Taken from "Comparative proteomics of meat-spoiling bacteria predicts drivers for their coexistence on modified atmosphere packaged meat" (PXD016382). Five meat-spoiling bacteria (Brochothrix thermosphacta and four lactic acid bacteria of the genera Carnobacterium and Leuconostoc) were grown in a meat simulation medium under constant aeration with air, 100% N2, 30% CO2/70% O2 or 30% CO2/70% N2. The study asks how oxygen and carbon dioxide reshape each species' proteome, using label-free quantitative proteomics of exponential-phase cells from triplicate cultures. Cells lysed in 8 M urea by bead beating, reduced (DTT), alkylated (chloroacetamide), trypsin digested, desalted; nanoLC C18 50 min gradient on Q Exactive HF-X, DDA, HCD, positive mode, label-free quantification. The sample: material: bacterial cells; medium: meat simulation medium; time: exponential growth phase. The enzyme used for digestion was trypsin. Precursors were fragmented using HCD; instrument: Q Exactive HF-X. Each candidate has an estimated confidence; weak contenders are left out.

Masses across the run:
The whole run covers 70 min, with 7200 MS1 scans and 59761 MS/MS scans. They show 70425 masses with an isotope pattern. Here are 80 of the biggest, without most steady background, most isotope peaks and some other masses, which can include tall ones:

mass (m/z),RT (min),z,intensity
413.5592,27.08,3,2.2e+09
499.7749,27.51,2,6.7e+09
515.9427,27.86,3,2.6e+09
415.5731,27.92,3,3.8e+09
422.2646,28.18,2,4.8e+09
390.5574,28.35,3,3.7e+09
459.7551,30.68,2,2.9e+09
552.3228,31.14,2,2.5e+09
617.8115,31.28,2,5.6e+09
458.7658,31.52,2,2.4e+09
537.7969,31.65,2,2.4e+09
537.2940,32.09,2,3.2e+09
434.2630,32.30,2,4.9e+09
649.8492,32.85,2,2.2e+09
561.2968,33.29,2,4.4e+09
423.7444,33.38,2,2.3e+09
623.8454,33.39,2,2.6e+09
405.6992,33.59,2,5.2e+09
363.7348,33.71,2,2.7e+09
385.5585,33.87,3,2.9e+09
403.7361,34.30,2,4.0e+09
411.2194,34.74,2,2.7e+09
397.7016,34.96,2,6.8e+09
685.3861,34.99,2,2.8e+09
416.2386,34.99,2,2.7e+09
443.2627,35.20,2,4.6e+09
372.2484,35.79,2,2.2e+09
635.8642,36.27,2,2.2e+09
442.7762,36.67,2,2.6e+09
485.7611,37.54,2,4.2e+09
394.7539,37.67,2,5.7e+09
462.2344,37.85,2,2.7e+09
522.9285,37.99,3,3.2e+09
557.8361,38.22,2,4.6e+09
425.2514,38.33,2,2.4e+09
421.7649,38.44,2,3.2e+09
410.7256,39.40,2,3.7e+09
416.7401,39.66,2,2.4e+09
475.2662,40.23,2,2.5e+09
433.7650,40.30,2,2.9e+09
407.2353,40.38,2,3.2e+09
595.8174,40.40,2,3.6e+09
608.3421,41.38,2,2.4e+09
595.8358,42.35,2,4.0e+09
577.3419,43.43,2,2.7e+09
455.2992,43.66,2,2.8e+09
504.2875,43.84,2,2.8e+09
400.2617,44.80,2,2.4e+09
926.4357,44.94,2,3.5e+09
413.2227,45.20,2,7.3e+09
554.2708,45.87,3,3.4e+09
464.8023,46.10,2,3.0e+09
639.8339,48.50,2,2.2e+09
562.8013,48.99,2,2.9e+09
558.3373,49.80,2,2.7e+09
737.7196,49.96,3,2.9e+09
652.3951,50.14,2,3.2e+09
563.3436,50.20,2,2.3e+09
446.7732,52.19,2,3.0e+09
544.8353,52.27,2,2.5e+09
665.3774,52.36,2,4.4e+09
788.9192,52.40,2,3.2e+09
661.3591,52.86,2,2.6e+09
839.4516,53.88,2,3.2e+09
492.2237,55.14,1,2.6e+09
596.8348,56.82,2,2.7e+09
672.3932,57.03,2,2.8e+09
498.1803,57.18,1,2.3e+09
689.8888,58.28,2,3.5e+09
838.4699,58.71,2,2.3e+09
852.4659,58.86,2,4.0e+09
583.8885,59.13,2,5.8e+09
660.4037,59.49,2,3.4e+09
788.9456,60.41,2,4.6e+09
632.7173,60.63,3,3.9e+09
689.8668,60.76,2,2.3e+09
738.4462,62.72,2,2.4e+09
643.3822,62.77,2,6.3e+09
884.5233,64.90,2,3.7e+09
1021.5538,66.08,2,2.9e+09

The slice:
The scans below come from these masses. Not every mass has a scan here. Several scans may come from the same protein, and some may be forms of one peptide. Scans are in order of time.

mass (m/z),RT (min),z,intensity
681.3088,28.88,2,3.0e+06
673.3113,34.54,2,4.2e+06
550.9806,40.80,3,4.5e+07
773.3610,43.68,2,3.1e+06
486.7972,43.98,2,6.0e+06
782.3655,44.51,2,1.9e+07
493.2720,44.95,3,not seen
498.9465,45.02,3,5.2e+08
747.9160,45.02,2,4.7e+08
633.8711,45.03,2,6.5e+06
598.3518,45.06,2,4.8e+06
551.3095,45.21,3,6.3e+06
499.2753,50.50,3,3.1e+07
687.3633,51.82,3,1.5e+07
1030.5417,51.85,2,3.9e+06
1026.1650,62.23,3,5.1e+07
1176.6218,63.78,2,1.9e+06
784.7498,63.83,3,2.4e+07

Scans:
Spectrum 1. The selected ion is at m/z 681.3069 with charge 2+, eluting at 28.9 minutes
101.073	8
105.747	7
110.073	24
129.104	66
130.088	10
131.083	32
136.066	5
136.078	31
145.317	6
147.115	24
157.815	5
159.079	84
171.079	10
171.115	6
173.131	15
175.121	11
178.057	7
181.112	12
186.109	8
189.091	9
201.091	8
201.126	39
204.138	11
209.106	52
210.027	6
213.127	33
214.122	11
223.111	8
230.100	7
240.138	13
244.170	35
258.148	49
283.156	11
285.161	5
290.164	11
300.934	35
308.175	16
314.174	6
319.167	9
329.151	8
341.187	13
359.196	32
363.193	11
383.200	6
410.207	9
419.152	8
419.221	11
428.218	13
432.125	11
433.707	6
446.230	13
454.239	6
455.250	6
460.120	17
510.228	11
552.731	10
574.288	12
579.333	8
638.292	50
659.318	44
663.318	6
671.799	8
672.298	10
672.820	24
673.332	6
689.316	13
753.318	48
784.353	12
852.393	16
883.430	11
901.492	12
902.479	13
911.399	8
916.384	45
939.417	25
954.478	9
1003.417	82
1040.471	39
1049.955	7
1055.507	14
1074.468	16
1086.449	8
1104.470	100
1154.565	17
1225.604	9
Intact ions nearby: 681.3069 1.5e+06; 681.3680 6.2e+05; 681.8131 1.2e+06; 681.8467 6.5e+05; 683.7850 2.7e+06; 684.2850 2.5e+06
Call: SAVTSYDGAM[Oxidation]TDK - firm, 99%
Source protein: Universal stress protein (BTBSAS_10282, A0A1D2JZV5)
Assignments:
1104.470 y10
159.079 b2
1003.417 y9
129.104 y1-H2O
638.292 y6
258.148 b3
753.318 y7
916.384 y8
1040.471 y10-CH4SO
201.126 int VT
359.196 b4
131.083 a2
136.078 Imm-Y
939.417 y9-CH4SO
147.115 y1
852.393 b9
173.131 int VT-CO
428.218 b5-H2O
240.138 b3-H2O
689.316 y7-CH4SO
446.230 b5
341.187 b4-H2O
574.288 y6-CH4SO
510.228 y4
363.193 y3
130.088 y1-NH3
672.298 prec-H2O²⁺
552.731 y10²⁺
171.079 int TS-H2O
189.091 int TS
1086.449 y10-H2O
171.115 int AV

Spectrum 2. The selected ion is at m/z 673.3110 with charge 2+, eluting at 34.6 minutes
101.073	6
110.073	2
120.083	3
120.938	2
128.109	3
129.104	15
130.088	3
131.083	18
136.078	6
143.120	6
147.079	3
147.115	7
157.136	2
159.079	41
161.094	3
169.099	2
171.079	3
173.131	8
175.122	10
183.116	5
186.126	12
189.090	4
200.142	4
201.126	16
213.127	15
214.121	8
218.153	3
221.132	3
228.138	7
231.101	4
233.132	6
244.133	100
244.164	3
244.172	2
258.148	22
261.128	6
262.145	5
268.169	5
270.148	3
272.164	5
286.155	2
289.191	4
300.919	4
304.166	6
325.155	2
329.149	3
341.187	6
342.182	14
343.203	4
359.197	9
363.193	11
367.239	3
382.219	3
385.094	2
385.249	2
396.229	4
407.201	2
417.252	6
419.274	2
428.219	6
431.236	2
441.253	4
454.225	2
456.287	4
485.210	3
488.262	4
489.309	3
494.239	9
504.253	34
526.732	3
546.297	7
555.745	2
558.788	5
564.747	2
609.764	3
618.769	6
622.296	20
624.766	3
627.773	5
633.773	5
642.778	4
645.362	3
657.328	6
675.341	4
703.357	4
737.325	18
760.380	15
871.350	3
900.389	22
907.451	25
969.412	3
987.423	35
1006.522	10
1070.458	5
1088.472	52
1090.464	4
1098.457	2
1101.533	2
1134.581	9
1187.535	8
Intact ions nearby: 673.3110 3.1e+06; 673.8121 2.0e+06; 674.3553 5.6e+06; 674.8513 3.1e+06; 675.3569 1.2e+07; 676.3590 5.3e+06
Against scan 1, the neutral mass is about 15.99 Da lighter. The peaks in common include that scan's b2, b3, b4, y1 and y3. Shifted by that mass: scan 1's y4 to 494.239, y6 to 622.296, y7 to 737.325, y8 to 900.389, y9 to 987.423.
Call: SAVTSYDGAMTDK - firm, 99%
Source protein: Universal stress protein (BTBSAS_10282, A0A1D2JZV5)
Assignments:
244.133 y2-H2O
1088.472 y10
159.079 b2
987.423 y9
258.148 b3
900.389 y8
622.296 y6
737.325 y7
131.083 a2
201.126 int VT
129.104 y1-H2O
363.193 y3
359.197 b4
494.239 y4
173.131 int VT-CO
1187.535 y11
147.115 y1
136.078 Imm-Y
341.187 b4-H2O
428.219 b5-H2O
262.145 y2
272.164 int AVT
183.116 int VT-H2O
1070.458 y10-H2O
189.090 int TS
171.079 int TS-H2O
161.094 int TS-CO
130.088 y1-NH3
969.412 y9-H2O
485.210 y9-H2O²⁺

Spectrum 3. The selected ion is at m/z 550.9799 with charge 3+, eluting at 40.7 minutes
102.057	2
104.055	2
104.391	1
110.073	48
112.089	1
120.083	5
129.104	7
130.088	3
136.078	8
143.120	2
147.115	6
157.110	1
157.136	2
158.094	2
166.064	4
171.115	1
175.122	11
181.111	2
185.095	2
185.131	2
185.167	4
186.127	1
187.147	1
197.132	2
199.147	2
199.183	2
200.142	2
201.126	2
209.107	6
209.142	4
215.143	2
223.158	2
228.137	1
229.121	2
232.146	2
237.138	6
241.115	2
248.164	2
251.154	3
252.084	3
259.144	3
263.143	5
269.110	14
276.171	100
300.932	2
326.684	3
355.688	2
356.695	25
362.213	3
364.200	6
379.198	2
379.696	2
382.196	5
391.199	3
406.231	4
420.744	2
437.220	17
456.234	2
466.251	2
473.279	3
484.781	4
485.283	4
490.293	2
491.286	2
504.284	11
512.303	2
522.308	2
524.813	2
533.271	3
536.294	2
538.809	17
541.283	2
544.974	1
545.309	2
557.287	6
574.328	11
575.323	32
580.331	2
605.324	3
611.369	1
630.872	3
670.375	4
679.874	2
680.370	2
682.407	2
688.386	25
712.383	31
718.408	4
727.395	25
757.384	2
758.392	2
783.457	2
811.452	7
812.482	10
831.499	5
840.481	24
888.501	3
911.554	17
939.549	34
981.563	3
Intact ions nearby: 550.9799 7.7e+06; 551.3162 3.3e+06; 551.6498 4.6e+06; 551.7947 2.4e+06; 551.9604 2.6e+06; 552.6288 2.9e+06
Call: RNNATLGLVHAIDTR - firm, 99%
Source protein: Universal stress protein (BTBSAS_10282, A0A1D2JZV5)
Assignments:
276.171 y2
110.073 Imm-H
939.549 b9
575.323 y5
712.383 y6
688.386 b13²⁺
727.395 b7
356.695 y6²⁺
840.481 b8
538.809 b10²⁺
911.554 a9
437.220 int HAID
175.122 y1
574.328 b11²⁺
504.284 y4
812.482 a8
811.452 y7
557.287 b5
209.107 int HA
237.138 int VH
364.200 b7²⁺
406.231 y7²⁺
209.142 int VH-CO
670.375 b6
259.144 y2-NH3
981.563 y9
391.199 y3
326.684 b6-H2O²⁺
630.872 b12²⁺
420.744 b8²⁺
158.094 y1-NH3
229.121 int ID
355.688 b7-NH3²⁺
197.132 int TL-H2O
456.234 b4
545.309 prec-NH3³⁺
491.286 y9²⁺
201.126 int ID-CO
680.370 b13-NH3²⁺ 13C
185.131 int AI
215.143 int TL
143.120 int LG-CO
679.874 b13-NH3²⁺
181.111 int HA-CO
157.136 int AI-CO
157.110 y1-H2O
171.115 int LG
187.147 int TL-CO
112.089 Imm-R-NH3
544.974 prec-H2O³⁺

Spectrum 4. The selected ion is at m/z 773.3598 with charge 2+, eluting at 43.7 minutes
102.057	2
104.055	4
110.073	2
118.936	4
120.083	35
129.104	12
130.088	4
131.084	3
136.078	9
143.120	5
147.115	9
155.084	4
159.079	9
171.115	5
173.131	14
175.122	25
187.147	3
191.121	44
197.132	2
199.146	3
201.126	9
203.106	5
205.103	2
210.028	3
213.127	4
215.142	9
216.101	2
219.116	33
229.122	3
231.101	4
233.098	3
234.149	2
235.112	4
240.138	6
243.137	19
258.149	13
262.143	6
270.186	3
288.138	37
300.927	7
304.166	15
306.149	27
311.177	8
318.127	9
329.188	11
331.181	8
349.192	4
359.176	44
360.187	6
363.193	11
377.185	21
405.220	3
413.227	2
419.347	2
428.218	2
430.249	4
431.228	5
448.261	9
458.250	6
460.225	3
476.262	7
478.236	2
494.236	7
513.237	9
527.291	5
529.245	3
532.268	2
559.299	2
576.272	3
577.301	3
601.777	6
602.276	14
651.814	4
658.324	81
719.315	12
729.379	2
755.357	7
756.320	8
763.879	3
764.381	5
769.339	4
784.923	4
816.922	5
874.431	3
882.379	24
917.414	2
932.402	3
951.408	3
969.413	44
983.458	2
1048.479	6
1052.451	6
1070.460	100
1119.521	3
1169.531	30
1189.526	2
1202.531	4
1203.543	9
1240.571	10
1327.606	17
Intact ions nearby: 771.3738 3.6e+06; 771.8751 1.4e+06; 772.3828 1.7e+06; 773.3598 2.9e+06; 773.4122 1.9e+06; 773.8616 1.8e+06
Relative to scan 2, the neutral mass is about 200.10 Da heavier. The peaks in common include scan 2's y1, y2, y3 and y4.
Call: AFSAVTSYD[Dehydrated]GAMTDK - good, 85%
Source protein: Universal stress protein (BTBSAS_10282, A0A1D2JZV5)
Assignments:
1070.460 y10
359.176 b4-H2O
191.121 a2
969.413 y9
288.138 b3-H2O
120.083 Imm-F
219.116 b2
1169.531 y11
306.149 b3
882.379 y8
377.185 b4
1327.606 y13
173.131 int VT-CO
258.149 int SAV
719.315 y7
129.104 y1-H2O
363.193 y3
1240.571 y12
448.261 a5
201.126 int VT
159.079 int SA
147.115 y1
136.078 Imm-Y
494.236 y4
476.262 b5
262.143 y2
458.250 b5-H2O
1052.451 y10-H2O
240.138 int SAV-H2O
143.120 int AV-CO
171.115 int AV
349.192 a4
104.055 Imm-M
235.112 int FS
130.088 y1-NH3
951.408 y9-H2O
233.098 int MT
405.220 int FSAV
577.301 b6
131.084 int SA-CO
205.103 int MT-CO
559.299 b6-H2O

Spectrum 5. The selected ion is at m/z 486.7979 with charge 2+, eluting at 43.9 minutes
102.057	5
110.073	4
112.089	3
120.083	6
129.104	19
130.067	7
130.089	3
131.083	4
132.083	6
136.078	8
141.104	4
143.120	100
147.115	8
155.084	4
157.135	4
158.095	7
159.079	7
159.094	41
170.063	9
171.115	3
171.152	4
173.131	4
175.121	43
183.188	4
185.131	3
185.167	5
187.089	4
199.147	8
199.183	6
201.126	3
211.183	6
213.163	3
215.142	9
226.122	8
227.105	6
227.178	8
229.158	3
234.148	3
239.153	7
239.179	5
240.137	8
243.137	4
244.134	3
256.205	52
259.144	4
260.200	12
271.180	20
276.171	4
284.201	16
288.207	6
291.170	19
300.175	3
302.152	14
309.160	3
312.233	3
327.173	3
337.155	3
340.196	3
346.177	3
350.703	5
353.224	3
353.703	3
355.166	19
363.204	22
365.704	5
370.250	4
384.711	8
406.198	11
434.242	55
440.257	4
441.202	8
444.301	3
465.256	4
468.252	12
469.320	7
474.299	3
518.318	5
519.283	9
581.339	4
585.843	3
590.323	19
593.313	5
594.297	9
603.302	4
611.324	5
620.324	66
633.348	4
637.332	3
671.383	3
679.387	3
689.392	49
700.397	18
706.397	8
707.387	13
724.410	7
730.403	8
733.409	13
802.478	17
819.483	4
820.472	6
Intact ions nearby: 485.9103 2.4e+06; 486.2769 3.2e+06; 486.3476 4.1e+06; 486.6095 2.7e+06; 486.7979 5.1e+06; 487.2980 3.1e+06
Call: [Carbamidomethyl]-ILVAIDGSK - good, 85%
Source protein: Universal stress protein (BTBSAS_10282, A0A1D2JZV5)
Assignments:
143.120 a1
256.205 a2
689.392 y7
590.323 y6
129.104 y1-H2O
291.170 y3
802.478 y8
284.201 b2
406.198 y4
519.283 y5
147.115 y1
171.115 b1
130.089 y1-NH3
234.148 y2
671.383 y7-H2O

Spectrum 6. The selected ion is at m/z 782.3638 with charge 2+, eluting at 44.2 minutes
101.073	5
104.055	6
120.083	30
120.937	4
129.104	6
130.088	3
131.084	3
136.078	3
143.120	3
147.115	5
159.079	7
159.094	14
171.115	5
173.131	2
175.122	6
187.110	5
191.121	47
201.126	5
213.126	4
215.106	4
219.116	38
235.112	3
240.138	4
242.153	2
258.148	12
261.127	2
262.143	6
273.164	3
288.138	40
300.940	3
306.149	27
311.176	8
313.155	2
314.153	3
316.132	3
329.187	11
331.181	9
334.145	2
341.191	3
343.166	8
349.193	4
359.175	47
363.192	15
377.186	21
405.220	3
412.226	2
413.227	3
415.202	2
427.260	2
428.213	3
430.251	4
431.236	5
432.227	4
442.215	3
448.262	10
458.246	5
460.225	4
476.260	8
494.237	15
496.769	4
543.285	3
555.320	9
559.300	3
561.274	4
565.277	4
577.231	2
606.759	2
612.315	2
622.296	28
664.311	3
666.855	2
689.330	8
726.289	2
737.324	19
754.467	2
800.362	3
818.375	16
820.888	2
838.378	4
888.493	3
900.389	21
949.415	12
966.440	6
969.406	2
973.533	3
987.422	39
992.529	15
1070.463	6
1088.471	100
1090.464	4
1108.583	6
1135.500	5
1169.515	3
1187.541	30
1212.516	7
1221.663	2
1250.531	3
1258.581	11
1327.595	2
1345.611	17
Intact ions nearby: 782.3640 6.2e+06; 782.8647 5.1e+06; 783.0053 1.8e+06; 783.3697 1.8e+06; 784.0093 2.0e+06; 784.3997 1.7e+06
Relative to scan 4, the neutral mass is about 18.01 Da heavier. Recurring here: that scan's b2, b3, b4, b5, y1, y2, y3 and y4. Shifted by that mass: scan 4's y7 to 737.324, y8 to 900.389, y9 to 987.422, y10 to 1088.471, y11 to 1187.541.
Call: AFSAVTSYDGAMTDK - firm, 99%
Source protein: Universal stress protein (BTBSAS_10282, A0A1D2JZV5)
Assignments:
1088.471 y10
191.121 a2
359.175 b4-H2O
288.138 b3-H2O
987.422 y9
219.116 b2
120.083 Imm-F
1187.541 y11
622.296 y6
306.149 b3
377.186 b4
900.389 y8
737.324 y7
1345.611 y13
494.237 y4
363.192 y3
258.148 int SAV
1258.581 y12
448.262 a5
476.260 b5
159.079 int SA
1070.463 y10-H2O
262.143 y2
129.104 y1-H2O
104.055 Imm-M
458.246 b5-H2O
147.115 y1
201.126 int VT
349.193 a4
240.138 int SAV-H2O
565.277 y5
235.112 int FS
664.311 y13-H2O²⁺
559.300 b6-H2O
136.078 Imm-Y
405.220 int FSAV
131.084 int SA-CO
130.088 y1-NH3
173.131 int VT-CO
1327.595 y13-H2O
969.406 y9-H2O
Probable second peptide in the scan: IGETHDGGAQMDWMEQEQER [z=3] - b2 171.115, y1 175.122, y3 432.227, y4 561.274, y5 689.330, y6 818.375, b9 838.378, y7 949.415, b10 966.440, y8 1135.500, b12 1212.516, y9 1250.531

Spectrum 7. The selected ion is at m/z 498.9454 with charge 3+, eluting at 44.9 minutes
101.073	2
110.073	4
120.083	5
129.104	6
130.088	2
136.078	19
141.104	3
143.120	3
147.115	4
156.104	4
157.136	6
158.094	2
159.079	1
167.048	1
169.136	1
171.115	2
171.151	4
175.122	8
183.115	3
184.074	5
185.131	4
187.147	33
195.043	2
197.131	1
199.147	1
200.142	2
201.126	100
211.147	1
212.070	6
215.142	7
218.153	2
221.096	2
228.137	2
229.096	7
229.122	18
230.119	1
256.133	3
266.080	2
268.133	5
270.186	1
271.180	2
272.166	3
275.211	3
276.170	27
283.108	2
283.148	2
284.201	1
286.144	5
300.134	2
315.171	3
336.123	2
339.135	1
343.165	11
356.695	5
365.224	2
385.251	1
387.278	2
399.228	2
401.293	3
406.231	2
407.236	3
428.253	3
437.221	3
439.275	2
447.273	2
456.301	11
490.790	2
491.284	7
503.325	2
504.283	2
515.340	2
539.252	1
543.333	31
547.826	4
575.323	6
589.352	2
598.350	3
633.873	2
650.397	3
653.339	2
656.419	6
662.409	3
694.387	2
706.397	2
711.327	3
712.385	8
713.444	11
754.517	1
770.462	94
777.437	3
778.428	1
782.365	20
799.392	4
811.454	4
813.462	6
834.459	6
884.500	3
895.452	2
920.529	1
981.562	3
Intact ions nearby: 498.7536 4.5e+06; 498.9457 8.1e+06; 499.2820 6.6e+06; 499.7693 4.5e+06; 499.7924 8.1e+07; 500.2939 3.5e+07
Compared with scan 3, the neutral mass is about 156.10 Da lighter. The peaks in common include scan 3's y4, y5, y6, y6²⁺, y7, y7²⁺, y9 and y9²⁺. Moved by the same mass: scan 3's b4 to 300.134 (b3 here).
Call: NNATLGLVHAIDTR - firm, 99%
Source protein: Universal stress protein (BTBSAS_10282, A0A1D2JZV5)
Assignments:
276.170 y2
175.122 y1
712.385 y6
491.284 y9²⁺
229.096 b2
575.323 y5
212.070 b2-NH3
356.695 y6²⁺
547.826 y10²⁺
110.073 Imm-H
811.454 y7
981.562 y9
598.350 y11²⁺
589.352 y11-H2O²⁺
300.134 b3
283.108 b3-NH3
504.283 y4
406.231 y7²⁺
158.094 y1-NH3
633.873 y12²⁺
Probable second peptide in the scan: DIGGISPLAR [z=2] - b2 229.122, b3 286.144, b4 343.165, y4 456.301, y5 543.333, y6 656.419, y7 713.444, y8 770.462

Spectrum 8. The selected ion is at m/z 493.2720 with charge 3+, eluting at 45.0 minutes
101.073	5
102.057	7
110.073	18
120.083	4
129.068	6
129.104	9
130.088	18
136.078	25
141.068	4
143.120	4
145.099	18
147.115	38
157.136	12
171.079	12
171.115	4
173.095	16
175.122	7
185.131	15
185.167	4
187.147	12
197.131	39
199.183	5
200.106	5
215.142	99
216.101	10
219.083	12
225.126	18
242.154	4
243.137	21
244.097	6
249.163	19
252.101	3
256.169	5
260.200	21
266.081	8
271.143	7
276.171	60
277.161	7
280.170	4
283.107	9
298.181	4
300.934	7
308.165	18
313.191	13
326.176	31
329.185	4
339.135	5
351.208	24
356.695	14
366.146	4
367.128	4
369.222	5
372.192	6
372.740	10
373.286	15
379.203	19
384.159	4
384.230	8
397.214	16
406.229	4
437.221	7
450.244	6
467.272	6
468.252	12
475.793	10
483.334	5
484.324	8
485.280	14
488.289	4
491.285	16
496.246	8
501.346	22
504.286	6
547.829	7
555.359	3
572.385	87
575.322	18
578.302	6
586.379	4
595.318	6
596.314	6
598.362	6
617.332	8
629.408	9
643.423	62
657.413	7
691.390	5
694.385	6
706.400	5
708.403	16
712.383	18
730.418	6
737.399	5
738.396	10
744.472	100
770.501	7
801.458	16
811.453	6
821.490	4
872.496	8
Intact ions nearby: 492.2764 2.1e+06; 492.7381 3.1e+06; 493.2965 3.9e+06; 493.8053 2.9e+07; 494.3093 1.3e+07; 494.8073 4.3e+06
Call: N[Ammonia-loss]NATLGLVHAIDTR - speculative, 35%; else NN[Ammonia-loss]ATLGLVHAIDTR - speculative, 35%
Source protein: Universal stress protein (BTBSAS_10282, A0A1D2JZV5), if the peptide is right
Assignments, assuming the first:
276.171 y2
575.322 y5
110.073 Imm-H
712.383 y6
491.285 y9²⁺
356.695 y6²⁺
283.107 b3
266.081 b3-NH3
547.829 y10²⁺
175.122 y1
504.286 y4
811.453 y7
406.229 y7²⁺
366.146 b4-H2O
384.159 b4
367.128 b4-NH3

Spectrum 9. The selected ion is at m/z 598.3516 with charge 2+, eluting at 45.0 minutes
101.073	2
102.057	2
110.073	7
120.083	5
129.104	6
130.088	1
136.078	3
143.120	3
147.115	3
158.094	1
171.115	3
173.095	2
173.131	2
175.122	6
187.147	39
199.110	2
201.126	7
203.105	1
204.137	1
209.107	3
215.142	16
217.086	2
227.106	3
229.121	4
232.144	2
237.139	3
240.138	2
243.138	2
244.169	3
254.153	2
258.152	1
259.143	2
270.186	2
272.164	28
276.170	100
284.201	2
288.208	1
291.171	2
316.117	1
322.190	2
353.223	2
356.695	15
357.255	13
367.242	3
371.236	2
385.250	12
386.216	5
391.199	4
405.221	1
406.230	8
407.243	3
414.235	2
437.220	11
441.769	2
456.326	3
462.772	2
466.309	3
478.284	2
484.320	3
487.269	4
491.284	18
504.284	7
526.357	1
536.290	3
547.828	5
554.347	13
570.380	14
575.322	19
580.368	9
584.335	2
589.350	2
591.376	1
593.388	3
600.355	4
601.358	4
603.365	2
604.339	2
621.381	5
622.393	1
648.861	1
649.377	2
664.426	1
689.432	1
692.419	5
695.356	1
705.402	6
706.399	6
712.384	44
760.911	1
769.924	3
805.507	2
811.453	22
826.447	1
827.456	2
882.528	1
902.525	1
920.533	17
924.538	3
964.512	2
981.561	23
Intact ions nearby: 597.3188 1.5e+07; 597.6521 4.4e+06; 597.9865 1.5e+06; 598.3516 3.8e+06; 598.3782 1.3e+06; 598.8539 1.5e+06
Against scan 7, the neutral mass is about 299.13 Da lighter. Shared peaks include that scan's y5, y6, y6²⁺, y7, y7²⁺, y9, y9²⁺ and y10²⁺.
Call: TLGLVHAIDTR - firm, 99%
Source protein: Universal stress protein (BTBSAS_10282, A0A1D2JZV5)
Assignments:
276.170 y2
712.384 y6
187.147 a2
272.164 b3
981.561 y9
811.453 y7
575.322 y5
491.284 y9²⁺
920.533 b9
215.142 b2
356.695 y6²⁺
357.255 a4
385.250 b4
437.220 int HAID
406.230 y7²⁺
110.073 Imm-H
504.284 y4
201.126 int ID-CO
175.122 y1
621.381 b6
692.419 b7
547.828 y10²⁺
229.121 int ID
391.199 y3
143.120 int LG-CO
484.320 b5
466.309 b5-H2O
171.115 int LG
593.388 a6
244.169 a3
237.139 int VH
456.326 a5
407.243 int GLVH
209.107 int HA
367.242 b4-H2O
924.538 y8
259.143 y2-NH3
462.772 y8²⁺
805.507 b8
603.365 b6-H2O
284.201 int LGL
322.190 int HAI
254.153 b3-H2O
589.350 prec-H2O²⁺
270.186 int GLV
217.086 int DT
664.426 a7
695.356 y6-NH3
158.094 y1-NH3
902.525 b9-H2O

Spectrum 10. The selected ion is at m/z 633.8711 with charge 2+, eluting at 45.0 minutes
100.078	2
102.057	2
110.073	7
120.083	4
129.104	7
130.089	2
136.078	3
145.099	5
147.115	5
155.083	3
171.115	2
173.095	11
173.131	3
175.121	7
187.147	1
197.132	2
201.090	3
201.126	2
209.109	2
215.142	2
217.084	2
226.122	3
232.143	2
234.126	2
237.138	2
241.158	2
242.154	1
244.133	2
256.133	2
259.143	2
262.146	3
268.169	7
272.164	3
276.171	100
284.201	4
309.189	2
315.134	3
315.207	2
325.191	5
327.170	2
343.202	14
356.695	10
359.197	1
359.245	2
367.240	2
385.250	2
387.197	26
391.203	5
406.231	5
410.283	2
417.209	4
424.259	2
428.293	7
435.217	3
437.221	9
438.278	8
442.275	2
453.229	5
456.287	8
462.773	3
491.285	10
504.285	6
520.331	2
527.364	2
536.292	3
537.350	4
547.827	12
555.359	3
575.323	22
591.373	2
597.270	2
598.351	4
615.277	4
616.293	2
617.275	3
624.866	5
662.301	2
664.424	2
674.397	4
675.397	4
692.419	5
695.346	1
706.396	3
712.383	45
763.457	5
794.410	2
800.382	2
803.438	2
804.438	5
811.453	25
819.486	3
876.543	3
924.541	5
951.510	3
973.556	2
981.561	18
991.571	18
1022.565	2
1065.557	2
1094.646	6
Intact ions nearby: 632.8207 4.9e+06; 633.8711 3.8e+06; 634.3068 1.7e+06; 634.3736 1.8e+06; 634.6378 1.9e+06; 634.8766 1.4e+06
Relative to scan 9, this peptide measures about 71.04 Da heavier. The two peak together, so the shorter may have broken off the longer in the ion source. The peaks in common include scan 9's y6²⁺, y7, y7²⁺, y8, y8²⁺, y9, y9²⁺ and y10²⁺. Shifted by that mass: that scan's b3 to 343.202 (b4 here), b4 to 456.287 (b5 here), b5 to 555.359 (b6 here), b6 to 692.419 (b7 here), b7 to 763.457 (b8 here).
Call: ATLGLVHAIDTR - firm, 99%
Source protein: Universal stress protein (BTBSAS_10282, A0A1D2JZV5)
Assignments:
276.171 y2
712.383 y6
811.453 y7
575.323 y5
991.571 b10
981.561 y9
343.202 b4
547.827 y10²⁺
173.095 b2
356.695 y6²⁺
491.285 y9²⁺
437.221 int HAID
438.278 b5-H2O
456.287 b5
110.073 Imm-H
268.169 b3-H2O
428.293 a5
175.121 y1
504.285 y4
1094.646 y10
924.541 y8
763.457 b8
624.866 prec-H2O²⁺
145.099 a2
692.419 b7
406.231 y7²⁺
391.203 y3
325.191 b4-H2O
537.350 b6-H2O
598.351 y11²⁺
284.201 int LGL
155.083 b2-H2O
272.164 int TLG
555.359 b6
462.773 y8²⁺
876.543 b9
664.424 a7
217.084 int DT
171.115 int LG
215.142 int TL
973.556 b10-H2O
259.143 y2-NH3
385.250 int TLGL
237.138 int VH
527.364 a6
197.132 int TL-H2O
315.207 a4
187.147 int TL-CO

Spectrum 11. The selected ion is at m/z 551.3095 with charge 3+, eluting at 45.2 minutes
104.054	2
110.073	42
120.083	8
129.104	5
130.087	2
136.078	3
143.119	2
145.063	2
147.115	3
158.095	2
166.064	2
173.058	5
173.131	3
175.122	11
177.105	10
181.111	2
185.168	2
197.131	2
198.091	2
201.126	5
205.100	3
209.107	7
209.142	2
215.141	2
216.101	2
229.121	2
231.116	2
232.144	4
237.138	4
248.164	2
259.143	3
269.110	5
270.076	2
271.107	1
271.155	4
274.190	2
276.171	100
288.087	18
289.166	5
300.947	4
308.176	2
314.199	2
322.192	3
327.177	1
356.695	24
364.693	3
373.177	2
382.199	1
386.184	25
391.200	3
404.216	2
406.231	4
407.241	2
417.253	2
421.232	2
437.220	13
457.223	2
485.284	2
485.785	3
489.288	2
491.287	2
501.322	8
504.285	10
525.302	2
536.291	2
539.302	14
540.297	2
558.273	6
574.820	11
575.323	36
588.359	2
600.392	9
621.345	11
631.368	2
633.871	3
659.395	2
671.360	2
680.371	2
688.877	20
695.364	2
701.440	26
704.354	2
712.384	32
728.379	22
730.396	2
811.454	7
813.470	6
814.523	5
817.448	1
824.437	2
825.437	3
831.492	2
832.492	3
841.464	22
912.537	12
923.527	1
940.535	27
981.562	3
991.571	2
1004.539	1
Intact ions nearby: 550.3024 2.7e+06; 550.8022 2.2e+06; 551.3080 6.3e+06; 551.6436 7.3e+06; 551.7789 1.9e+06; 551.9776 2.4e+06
Against scan 3, this peptide measures about 0.99 Da heavier. Recurring here: that scan's y4, y5, y6, y6²⁺, y7, y7²⁺, y9 and y9²⁺. Shifted by that mass, divided by the ion's charge: scan 3's b4 to 457.223, b5 to 558.273, b6 to 671.360, b7 to 728.379, b7²⁺ to 364.693.
Call: RNN[Deamidated]ATLGLVHAIDTR - good, 95%; else RN[Deamidated]NATLGLVHAIDTR - speculative, 5%
Source protein: Universal stress protein (BTBSAS_10282, A0A1D2JZV5)
Assignments, assuming the first:
276.171 y2
110.073 Imm-H
575.323 y5
712.384 y6
940.535 b9
386.184 b3
356.695 y6²⁺
728.379 b7
841.464 b8
688.877 b13²⁺
539.302 b10²⁺
437.220 int HAID
912.537 a9
175.122 y1
574.820 b11²⁺
504.285 y4
811.454 y7
209.107 int HA
813.470 a8
558.273 b5
201.126 int ID-CO
237.138 int VH
271.155 b2
406.231 y7²⁺
633.871 y12²⁺
364.693 b7²⁺
391.200 y3
259.143 y2-NH3
981.562 y9
322.192 int HAI
215.141 int TL
491.287 y9²⁺
671.360 b6
631.368 b12²⁺
421.232 b8²⁺
158.095 y1-NH3
308.176 int VHA
209.142 int VH-CO
730.396 b14-H2O²⁺
457.223 b4
680.371 b13-NH3²⁺
197.131 int TL-H2O
181.111 int HA-CO
229.121 int ID
824.437 b8-NH3
695.364 y6-NH3
327.177 b6-H2O²⁺

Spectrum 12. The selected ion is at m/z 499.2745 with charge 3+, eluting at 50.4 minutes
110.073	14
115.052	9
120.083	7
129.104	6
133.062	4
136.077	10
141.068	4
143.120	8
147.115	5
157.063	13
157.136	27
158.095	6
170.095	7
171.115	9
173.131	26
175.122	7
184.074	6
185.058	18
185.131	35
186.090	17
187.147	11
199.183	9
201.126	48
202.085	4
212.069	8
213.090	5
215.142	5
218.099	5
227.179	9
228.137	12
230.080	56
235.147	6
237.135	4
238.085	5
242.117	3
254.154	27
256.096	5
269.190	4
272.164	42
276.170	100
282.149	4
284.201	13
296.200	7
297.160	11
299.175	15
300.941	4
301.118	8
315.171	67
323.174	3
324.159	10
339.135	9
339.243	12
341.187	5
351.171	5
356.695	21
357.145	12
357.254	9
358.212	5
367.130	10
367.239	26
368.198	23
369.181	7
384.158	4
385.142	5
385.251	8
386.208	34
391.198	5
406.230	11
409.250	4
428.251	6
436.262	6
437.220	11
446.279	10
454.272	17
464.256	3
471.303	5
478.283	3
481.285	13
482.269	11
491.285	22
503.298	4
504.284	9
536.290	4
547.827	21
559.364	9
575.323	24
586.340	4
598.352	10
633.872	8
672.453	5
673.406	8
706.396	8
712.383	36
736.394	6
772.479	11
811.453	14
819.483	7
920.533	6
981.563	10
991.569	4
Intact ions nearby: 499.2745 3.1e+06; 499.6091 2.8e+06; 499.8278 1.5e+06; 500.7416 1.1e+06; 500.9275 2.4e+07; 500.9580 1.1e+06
Compared with scan 7, the neutral mass is about 0.99 Da heavier. Shared peaks include that scan's y6²⁺, y7, y7²⁺, y9, y9²⁺, y10²⁺, y11²⁺ and y12²⁺. Shifted by that mass: scan 7's b2 to 230.080, b3 to 301.118.
Call: NN[Deamidated]ATLGLVHAIDTR - fair, 70%; else N[Deamidated]NATLGLVHAIDTR - speculative, 30%
Source protein: Universal stress protein (BTBSAS_10282, A0A1D2JZV5)
Assignments, assuming the first:
276.170 y2
230.080 b2
272.164 int TLG
712.383 y6
254.154 int TLG-H2O
575.323 y5
491.285 y9²⁺
356.695 y6²⁺
547.827 y10²⁺
110.073 Imm-H
811.453 y7
284.201 int LGL
437.220 int HAID
406.230 y7²⁺
598.352 y11²⁺
981.563 y9
504.284 y4
633.872 y12²⁺
385.251 int TLGL
212.069 b2-H2O
301.118 b3
175.122 y1
158.095 y1-NH3
391.198 y3
385.142 b4-NH3
202.085 a2
384.158 b4-H2O

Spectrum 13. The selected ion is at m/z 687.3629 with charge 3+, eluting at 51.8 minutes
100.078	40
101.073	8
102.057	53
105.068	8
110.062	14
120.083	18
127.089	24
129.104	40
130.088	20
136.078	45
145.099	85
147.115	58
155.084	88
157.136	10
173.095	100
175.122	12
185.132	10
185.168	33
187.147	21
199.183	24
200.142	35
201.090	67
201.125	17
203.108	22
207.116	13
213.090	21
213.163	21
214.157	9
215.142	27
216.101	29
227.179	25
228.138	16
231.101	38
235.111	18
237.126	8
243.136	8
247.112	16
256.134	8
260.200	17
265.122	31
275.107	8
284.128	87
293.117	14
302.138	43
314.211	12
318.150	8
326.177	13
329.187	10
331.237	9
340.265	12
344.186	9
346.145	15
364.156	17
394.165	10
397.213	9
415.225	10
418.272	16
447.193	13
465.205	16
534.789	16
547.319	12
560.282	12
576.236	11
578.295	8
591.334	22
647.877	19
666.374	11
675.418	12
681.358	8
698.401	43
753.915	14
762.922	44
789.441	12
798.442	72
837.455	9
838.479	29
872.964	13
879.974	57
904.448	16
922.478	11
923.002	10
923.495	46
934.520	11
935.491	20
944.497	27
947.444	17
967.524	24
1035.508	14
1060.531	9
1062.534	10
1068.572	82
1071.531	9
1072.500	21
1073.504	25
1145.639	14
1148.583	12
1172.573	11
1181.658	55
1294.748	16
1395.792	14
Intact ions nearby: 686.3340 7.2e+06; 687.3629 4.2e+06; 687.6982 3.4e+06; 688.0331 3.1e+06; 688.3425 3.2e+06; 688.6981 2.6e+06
Call: ATEYAETLLTEYKESAIK - firm, 99%
Source protein: Universal stress protein (BTBSAS_10282, A0A1D2JZV5)
Assignments:
173.095 b2
155.084 b2-H2O
284.128 b3-H2O
145.099 a2
1068.572 y9
798.442 y14²⁺
201.090 int AE
147.115 y1
879.974 y15²⁺
1181.658 y10
102.057 Imm-E
136.078 Imm-Y
762.922 y13²⁺
302.138 b3
698.401 y12²⁺
129.104 y1-H2O
231.101 int TE
265.122 int EY-CO
838.479 y7
215.142 int TL
944.497 y16²⁺
227.179 int LL
199.183 int LL-CO
967.524 y8
203.108 int TE-CO
591.334 y10²⁺
213.090 int TE-H2O
187.147 int TL-CO
935.491 y16-H2O²⁺
130.088 y1-NH3
647.877 y11²⁺
235.111 int YA
201.125 y4-NH3²⁺
260.200 y2
364.156 int EYA
534.789 y9²⁺
1294.748 y11
418.272 y4
465.205 b4
346.145 int EYA-H2O
1395.792 y12
753.915 y13-H2O²⁺
293.117 int EY
326.177 int ETL-H2O
207.116 int YA-CO
447.193 b4-H2O
675.418 y6
547.319 y5
314.211 y3-NH3
789.441 y14-H2O²⁺
185.132 int AI
415.225 int AETL
157.136 int AI-CO
394.165 int TEY
331.237 y3
344.186 int ETL
681.358 prec-H2O³⁺
275.107 int EY-H2O

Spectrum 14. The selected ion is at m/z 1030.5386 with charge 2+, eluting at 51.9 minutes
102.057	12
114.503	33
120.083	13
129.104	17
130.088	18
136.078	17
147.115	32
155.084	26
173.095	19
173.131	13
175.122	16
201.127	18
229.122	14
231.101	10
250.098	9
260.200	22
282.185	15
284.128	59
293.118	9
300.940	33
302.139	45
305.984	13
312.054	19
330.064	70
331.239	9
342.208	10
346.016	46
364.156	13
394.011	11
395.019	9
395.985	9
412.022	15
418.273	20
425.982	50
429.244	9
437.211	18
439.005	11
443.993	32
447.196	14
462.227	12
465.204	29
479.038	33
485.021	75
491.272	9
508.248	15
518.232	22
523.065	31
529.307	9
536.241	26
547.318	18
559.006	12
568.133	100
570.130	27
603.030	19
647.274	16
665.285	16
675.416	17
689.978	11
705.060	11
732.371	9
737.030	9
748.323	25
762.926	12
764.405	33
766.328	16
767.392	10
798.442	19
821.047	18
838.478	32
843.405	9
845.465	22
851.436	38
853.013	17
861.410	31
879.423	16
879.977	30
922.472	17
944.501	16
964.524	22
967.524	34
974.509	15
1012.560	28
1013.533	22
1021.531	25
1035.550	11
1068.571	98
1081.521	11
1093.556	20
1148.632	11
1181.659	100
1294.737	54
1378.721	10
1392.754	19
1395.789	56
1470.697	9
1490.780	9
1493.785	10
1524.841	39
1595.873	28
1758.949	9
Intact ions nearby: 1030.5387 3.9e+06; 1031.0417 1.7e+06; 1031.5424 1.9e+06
Same neutral mass as scan 13, at another charge and at about the same time. The peaks in common include that scan's y9, y10, y11, y12, y13²⁺, y14²⁺, y15²⁺ and y16²⁺.
Call: ATEYAETLLTEYKESAIK - firm, 99%
Source protein: Universal stress protein (BTBSAS_10282, A0A1D2JZV5)
Assignments:
1181.659 y10
1068.571 y9
284.128 b3-H2O
1395.789 y12
1294.737 y11
302.139 b3
1524.841 y13
967.524 y8
147.115 y1
838.478 y7
861.410 b8-H2O
879.977 y15²⁺
465.204 b4
1595.873 y14
155.084 b2-H2O
536.241 b5
1021.531 prec-H2O²⁺
748.323 b7-H2O
260.200 y2
518.232 b5-H2O
418.273 y4
1093.556 b10
798.442 y14²⁺
173.095 b2
437.211 a4
130.088 y1-NH3
547.318 y5
136.078 Imm-Y
129.104 y1-H2O
675.416 y6
665.285 b6
647.274 b6-H2O
944.501 y16²⁺
879.423 b8
766.328 b7
974.509 b9-H2O
508.248 a5
447.196 b4-H2O
364.156 int EYA
102.057 Imm-E
762.926 y13²⁺
231.101 int TE
529.307 y5-H2O
331.239 y3
293.118 int EY
1758.949 y15

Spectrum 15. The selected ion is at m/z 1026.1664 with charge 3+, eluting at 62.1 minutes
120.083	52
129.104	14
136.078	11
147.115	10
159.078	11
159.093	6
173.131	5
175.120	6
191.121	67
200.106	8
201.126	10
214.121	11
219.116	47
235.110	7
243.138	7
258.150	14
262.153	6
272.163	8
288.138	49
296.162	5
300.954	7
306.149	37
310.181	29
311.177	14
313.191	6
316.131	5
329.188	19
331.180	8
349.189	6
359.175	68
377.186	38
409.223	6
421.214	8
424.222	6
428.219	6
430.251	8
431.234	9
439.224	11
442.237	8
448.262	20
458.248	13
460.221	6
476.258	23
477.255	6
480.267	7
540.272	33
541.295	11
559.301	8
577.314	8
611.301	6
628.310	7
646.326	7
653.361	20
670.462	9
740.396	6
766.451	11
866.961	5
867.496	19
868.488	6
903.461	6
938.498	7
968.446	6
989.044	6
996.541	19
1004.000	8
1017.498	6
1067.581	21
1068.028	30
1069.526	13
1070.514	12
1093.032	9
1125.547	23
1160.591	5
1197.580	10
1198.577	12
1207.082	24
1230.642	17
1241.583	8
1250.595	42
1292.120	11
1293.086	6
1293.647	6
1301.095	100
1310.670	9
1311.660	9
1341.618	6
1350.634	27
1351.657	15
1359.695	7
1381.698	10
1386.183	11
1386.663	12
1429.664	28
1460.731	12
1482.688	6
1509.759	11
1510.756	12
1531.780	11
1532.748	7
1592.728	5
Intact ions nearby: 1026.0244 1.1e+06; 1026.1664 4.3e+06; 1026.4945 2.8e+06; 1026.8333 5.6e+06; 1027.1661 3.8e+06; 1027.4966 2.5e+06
Relative to scan 6, this peptide measures about 1512.76 Da heavier. Shared peaks include scan 6's b2, b3, b4, b5 and y1.
Call: AFSAVTSYDGAMTDKATEYAETLLTEYK - firm, 99%
Source protein: Universal stress protein (BTBSAS_10282, A0A1D2JZV5)
Assignments:
359.175 b4-H2O
191.121 a2
120.083 Imm-F
288.138 b3-H2O
219.116 b2
1250.595 y22²⁺
377.186 b4
306.149 b3
540.272 y4
1068.028 y19²⁺
310.181 y2
1350.634 y24²⁺
1207.082 y21²⁺
1125.547 y20²⁺
476.258 b5
1067.581 y9
448.262 a5
653.361 y5
996.541 y8
867.496 y7
1230.642 y10
129.104 y1-H2O
258.150 int SAV
458.248 b5-H2O
1460.731 y12
1198.577 y21-NH3²⁺
1386.183 y25²⁺
1531.780 y13
766.451 y6
1292.120 y23-H2O²⁺
136.078 Imm-Y
439.224 y3
159.078 int SA
201.126 int VT
147.115 y1
272.163 int AVT
1241.583 y22-H2O²⁺
577.314 b6
421.214 y3-H2O
559.301 b6-H2O
1004.000 y17²⁺
1359.695 y11
646.326 b7-H2O
235.110 int FS
173.131 int VT-CO

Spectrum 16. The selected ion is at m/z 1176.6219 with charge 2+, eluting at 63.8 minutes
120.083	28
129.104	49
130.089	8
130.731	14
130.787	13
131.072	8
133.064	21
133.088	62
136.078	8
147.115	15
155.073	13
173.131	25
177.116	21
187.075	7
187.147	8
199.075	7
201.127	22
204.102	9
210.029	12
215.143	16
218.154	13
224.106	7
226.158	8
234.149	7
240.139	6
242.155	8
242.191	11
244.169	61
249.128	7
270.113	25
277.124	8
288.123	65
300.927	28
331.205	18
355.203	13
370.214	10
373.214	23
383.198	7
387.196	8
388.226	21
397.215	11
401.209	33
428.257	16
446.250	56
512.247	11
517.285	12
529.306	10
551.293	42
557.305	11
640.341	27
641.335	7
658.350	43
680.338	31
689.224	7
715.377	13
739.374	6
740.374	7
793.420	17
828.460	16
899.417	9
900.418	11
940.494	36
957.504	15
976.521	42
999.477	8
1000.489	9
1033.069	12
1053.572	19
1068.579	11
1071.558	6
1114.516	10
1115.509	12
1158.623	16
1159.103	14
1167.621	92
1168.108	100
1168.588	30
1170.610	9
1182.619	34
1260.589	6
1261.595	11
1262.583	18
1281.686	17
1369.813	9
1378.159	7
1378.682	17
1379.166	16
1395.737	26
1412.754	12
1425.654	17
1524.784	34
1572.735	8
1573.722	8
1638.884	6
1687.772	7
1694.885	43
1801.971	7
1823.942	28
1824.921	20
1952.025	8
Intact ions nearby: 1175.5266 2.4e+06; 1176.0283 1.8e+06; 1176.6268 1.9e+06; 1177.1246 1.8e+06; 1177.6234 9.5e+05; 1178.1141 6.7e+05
Call: ESAIKEGLENVEIFIEYGSPK - firm, 99%
Source protein: Universal stress protein (BTBSAS_10282, A0A1D2JZV5)
Assignments:
1168.108 prec-NH3²⁺
1167.621 prec-H2O²⁺
288.123 b3
244.169 y2
129.104 y1-H2O
1694.885 y15
658.350 b6
551.293 y5
976.521 y17²⁺
940.494 y8
1524.784 y13
1182.619 y10
401.209 b4
680.338 y6
1823.942 y16
120.083 Imm-F
640.341 b6-H2O
1395.737 y12
270.113 b3-H2O
373.214 a4
388.226 y4
1053.572 y9
331.205 y3
793.420 y7
1281.686 y11
828.460 b8
428.257 int IKEG
957.504 b9
147.115 y1
715.377 b7
1033.069 y18²⁺
1412.754 b13
1068.579 y19²⁺
242.191 int IK
370.214 y4-H2O
529.306 b5
1170.610 b11
1952.025 y17
226.158 y2-H2O
130.089 y1-NH3
136.078 Imm-Y
383.198 b4-H2O
199.075 b2-H2O
1801.971 b16
187.075 int EG
1071.558 b10

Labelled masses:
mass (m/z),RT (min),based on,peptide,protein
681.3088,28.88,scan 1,SAVTSYDGAM[Oxidation]TDK,Universal stress protein (A0A1D2JZV5)
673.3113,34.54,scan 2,SAVTSYDGAMTDK,Universal stress protein (A0A1D2JZV5)
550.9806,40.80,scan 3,RNNATLGLVHAIDTR,Universal stress protein (A0A1D2JZV5)
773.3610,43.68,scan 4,AFSAVTSYD[Dehydrated]GAMTDK,Universal stress protein (A0A1D2JZV5)
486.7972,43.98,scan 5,[Carbamidomethyl]-ILVAIDGSK,Universal stress protein (A0A1D2JZV5)
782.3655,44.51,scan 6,AFSAVTSYDGAMTDK,Universal stress protein (A0A1D2JZV5)
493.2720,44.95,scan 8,N[Ammonia-loss]NATLGLVHAIDTR (only a guess),"Universal stress protein (A0A1D2JZV5), if the peptide is right"
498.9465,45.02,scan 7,NNATLGLVHAIDTR,Universal stress protein (A0A1D2JZV5)
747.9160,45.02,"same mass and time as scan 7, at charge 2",NNATLGLVHAIDTR,Universal stress protein (A0A1D2JZV5)
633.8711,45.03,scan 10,ATLGLVHAIDTR,Universal stress protein (A0A1D2JZV5)
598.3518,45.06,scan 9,TLGLVHAIDTR,Universal stress protein (A0A1D2JZV5)
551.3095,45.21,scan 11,RNN[Deamidated]ATLGLVHAIDTR (site uncertain),Universal stress protein (A0A1D2JZV5)
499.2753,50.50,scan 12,NN[Deamidated]ATLGLVHAIDTR (site uncertain),Universal stress protein (A0A1D2JZV5)
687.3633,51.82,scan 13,ATEYAETLLTEYKESAIK,Universal stress protein (A0A1D2JZV5)
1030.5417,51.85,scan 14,ATEYAETLLTEYKESAIK,Universal stress protein (A0A1D2JZV5)
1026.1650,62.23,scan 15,AFSAVTSYDGAMTDKATEYAETLLTEYK,Universal stress protein (A0A1D2JZV5)
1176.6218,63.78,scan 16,ESAIKEGLENVEIFIEYGSPK,Universal stress protein (A0A1D2JZV5)
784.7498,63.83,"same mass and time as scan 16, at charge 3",ESAIKEGLENVEIFIEYGSPK,Universal stress protein (A0A1D2JZV5)

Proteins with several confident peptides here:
- Scans 1, 2, 3, 4, 5, 6, 7, 9, 10, 11, 12, 13, 14, 15 and 16: 10 peptides of Universal stress protein (BTBSAS_10282, A0A1D2JZV5). These scans cover residues 8-16 and 31-94 of its 153 residues. Scan 8 may belong here too.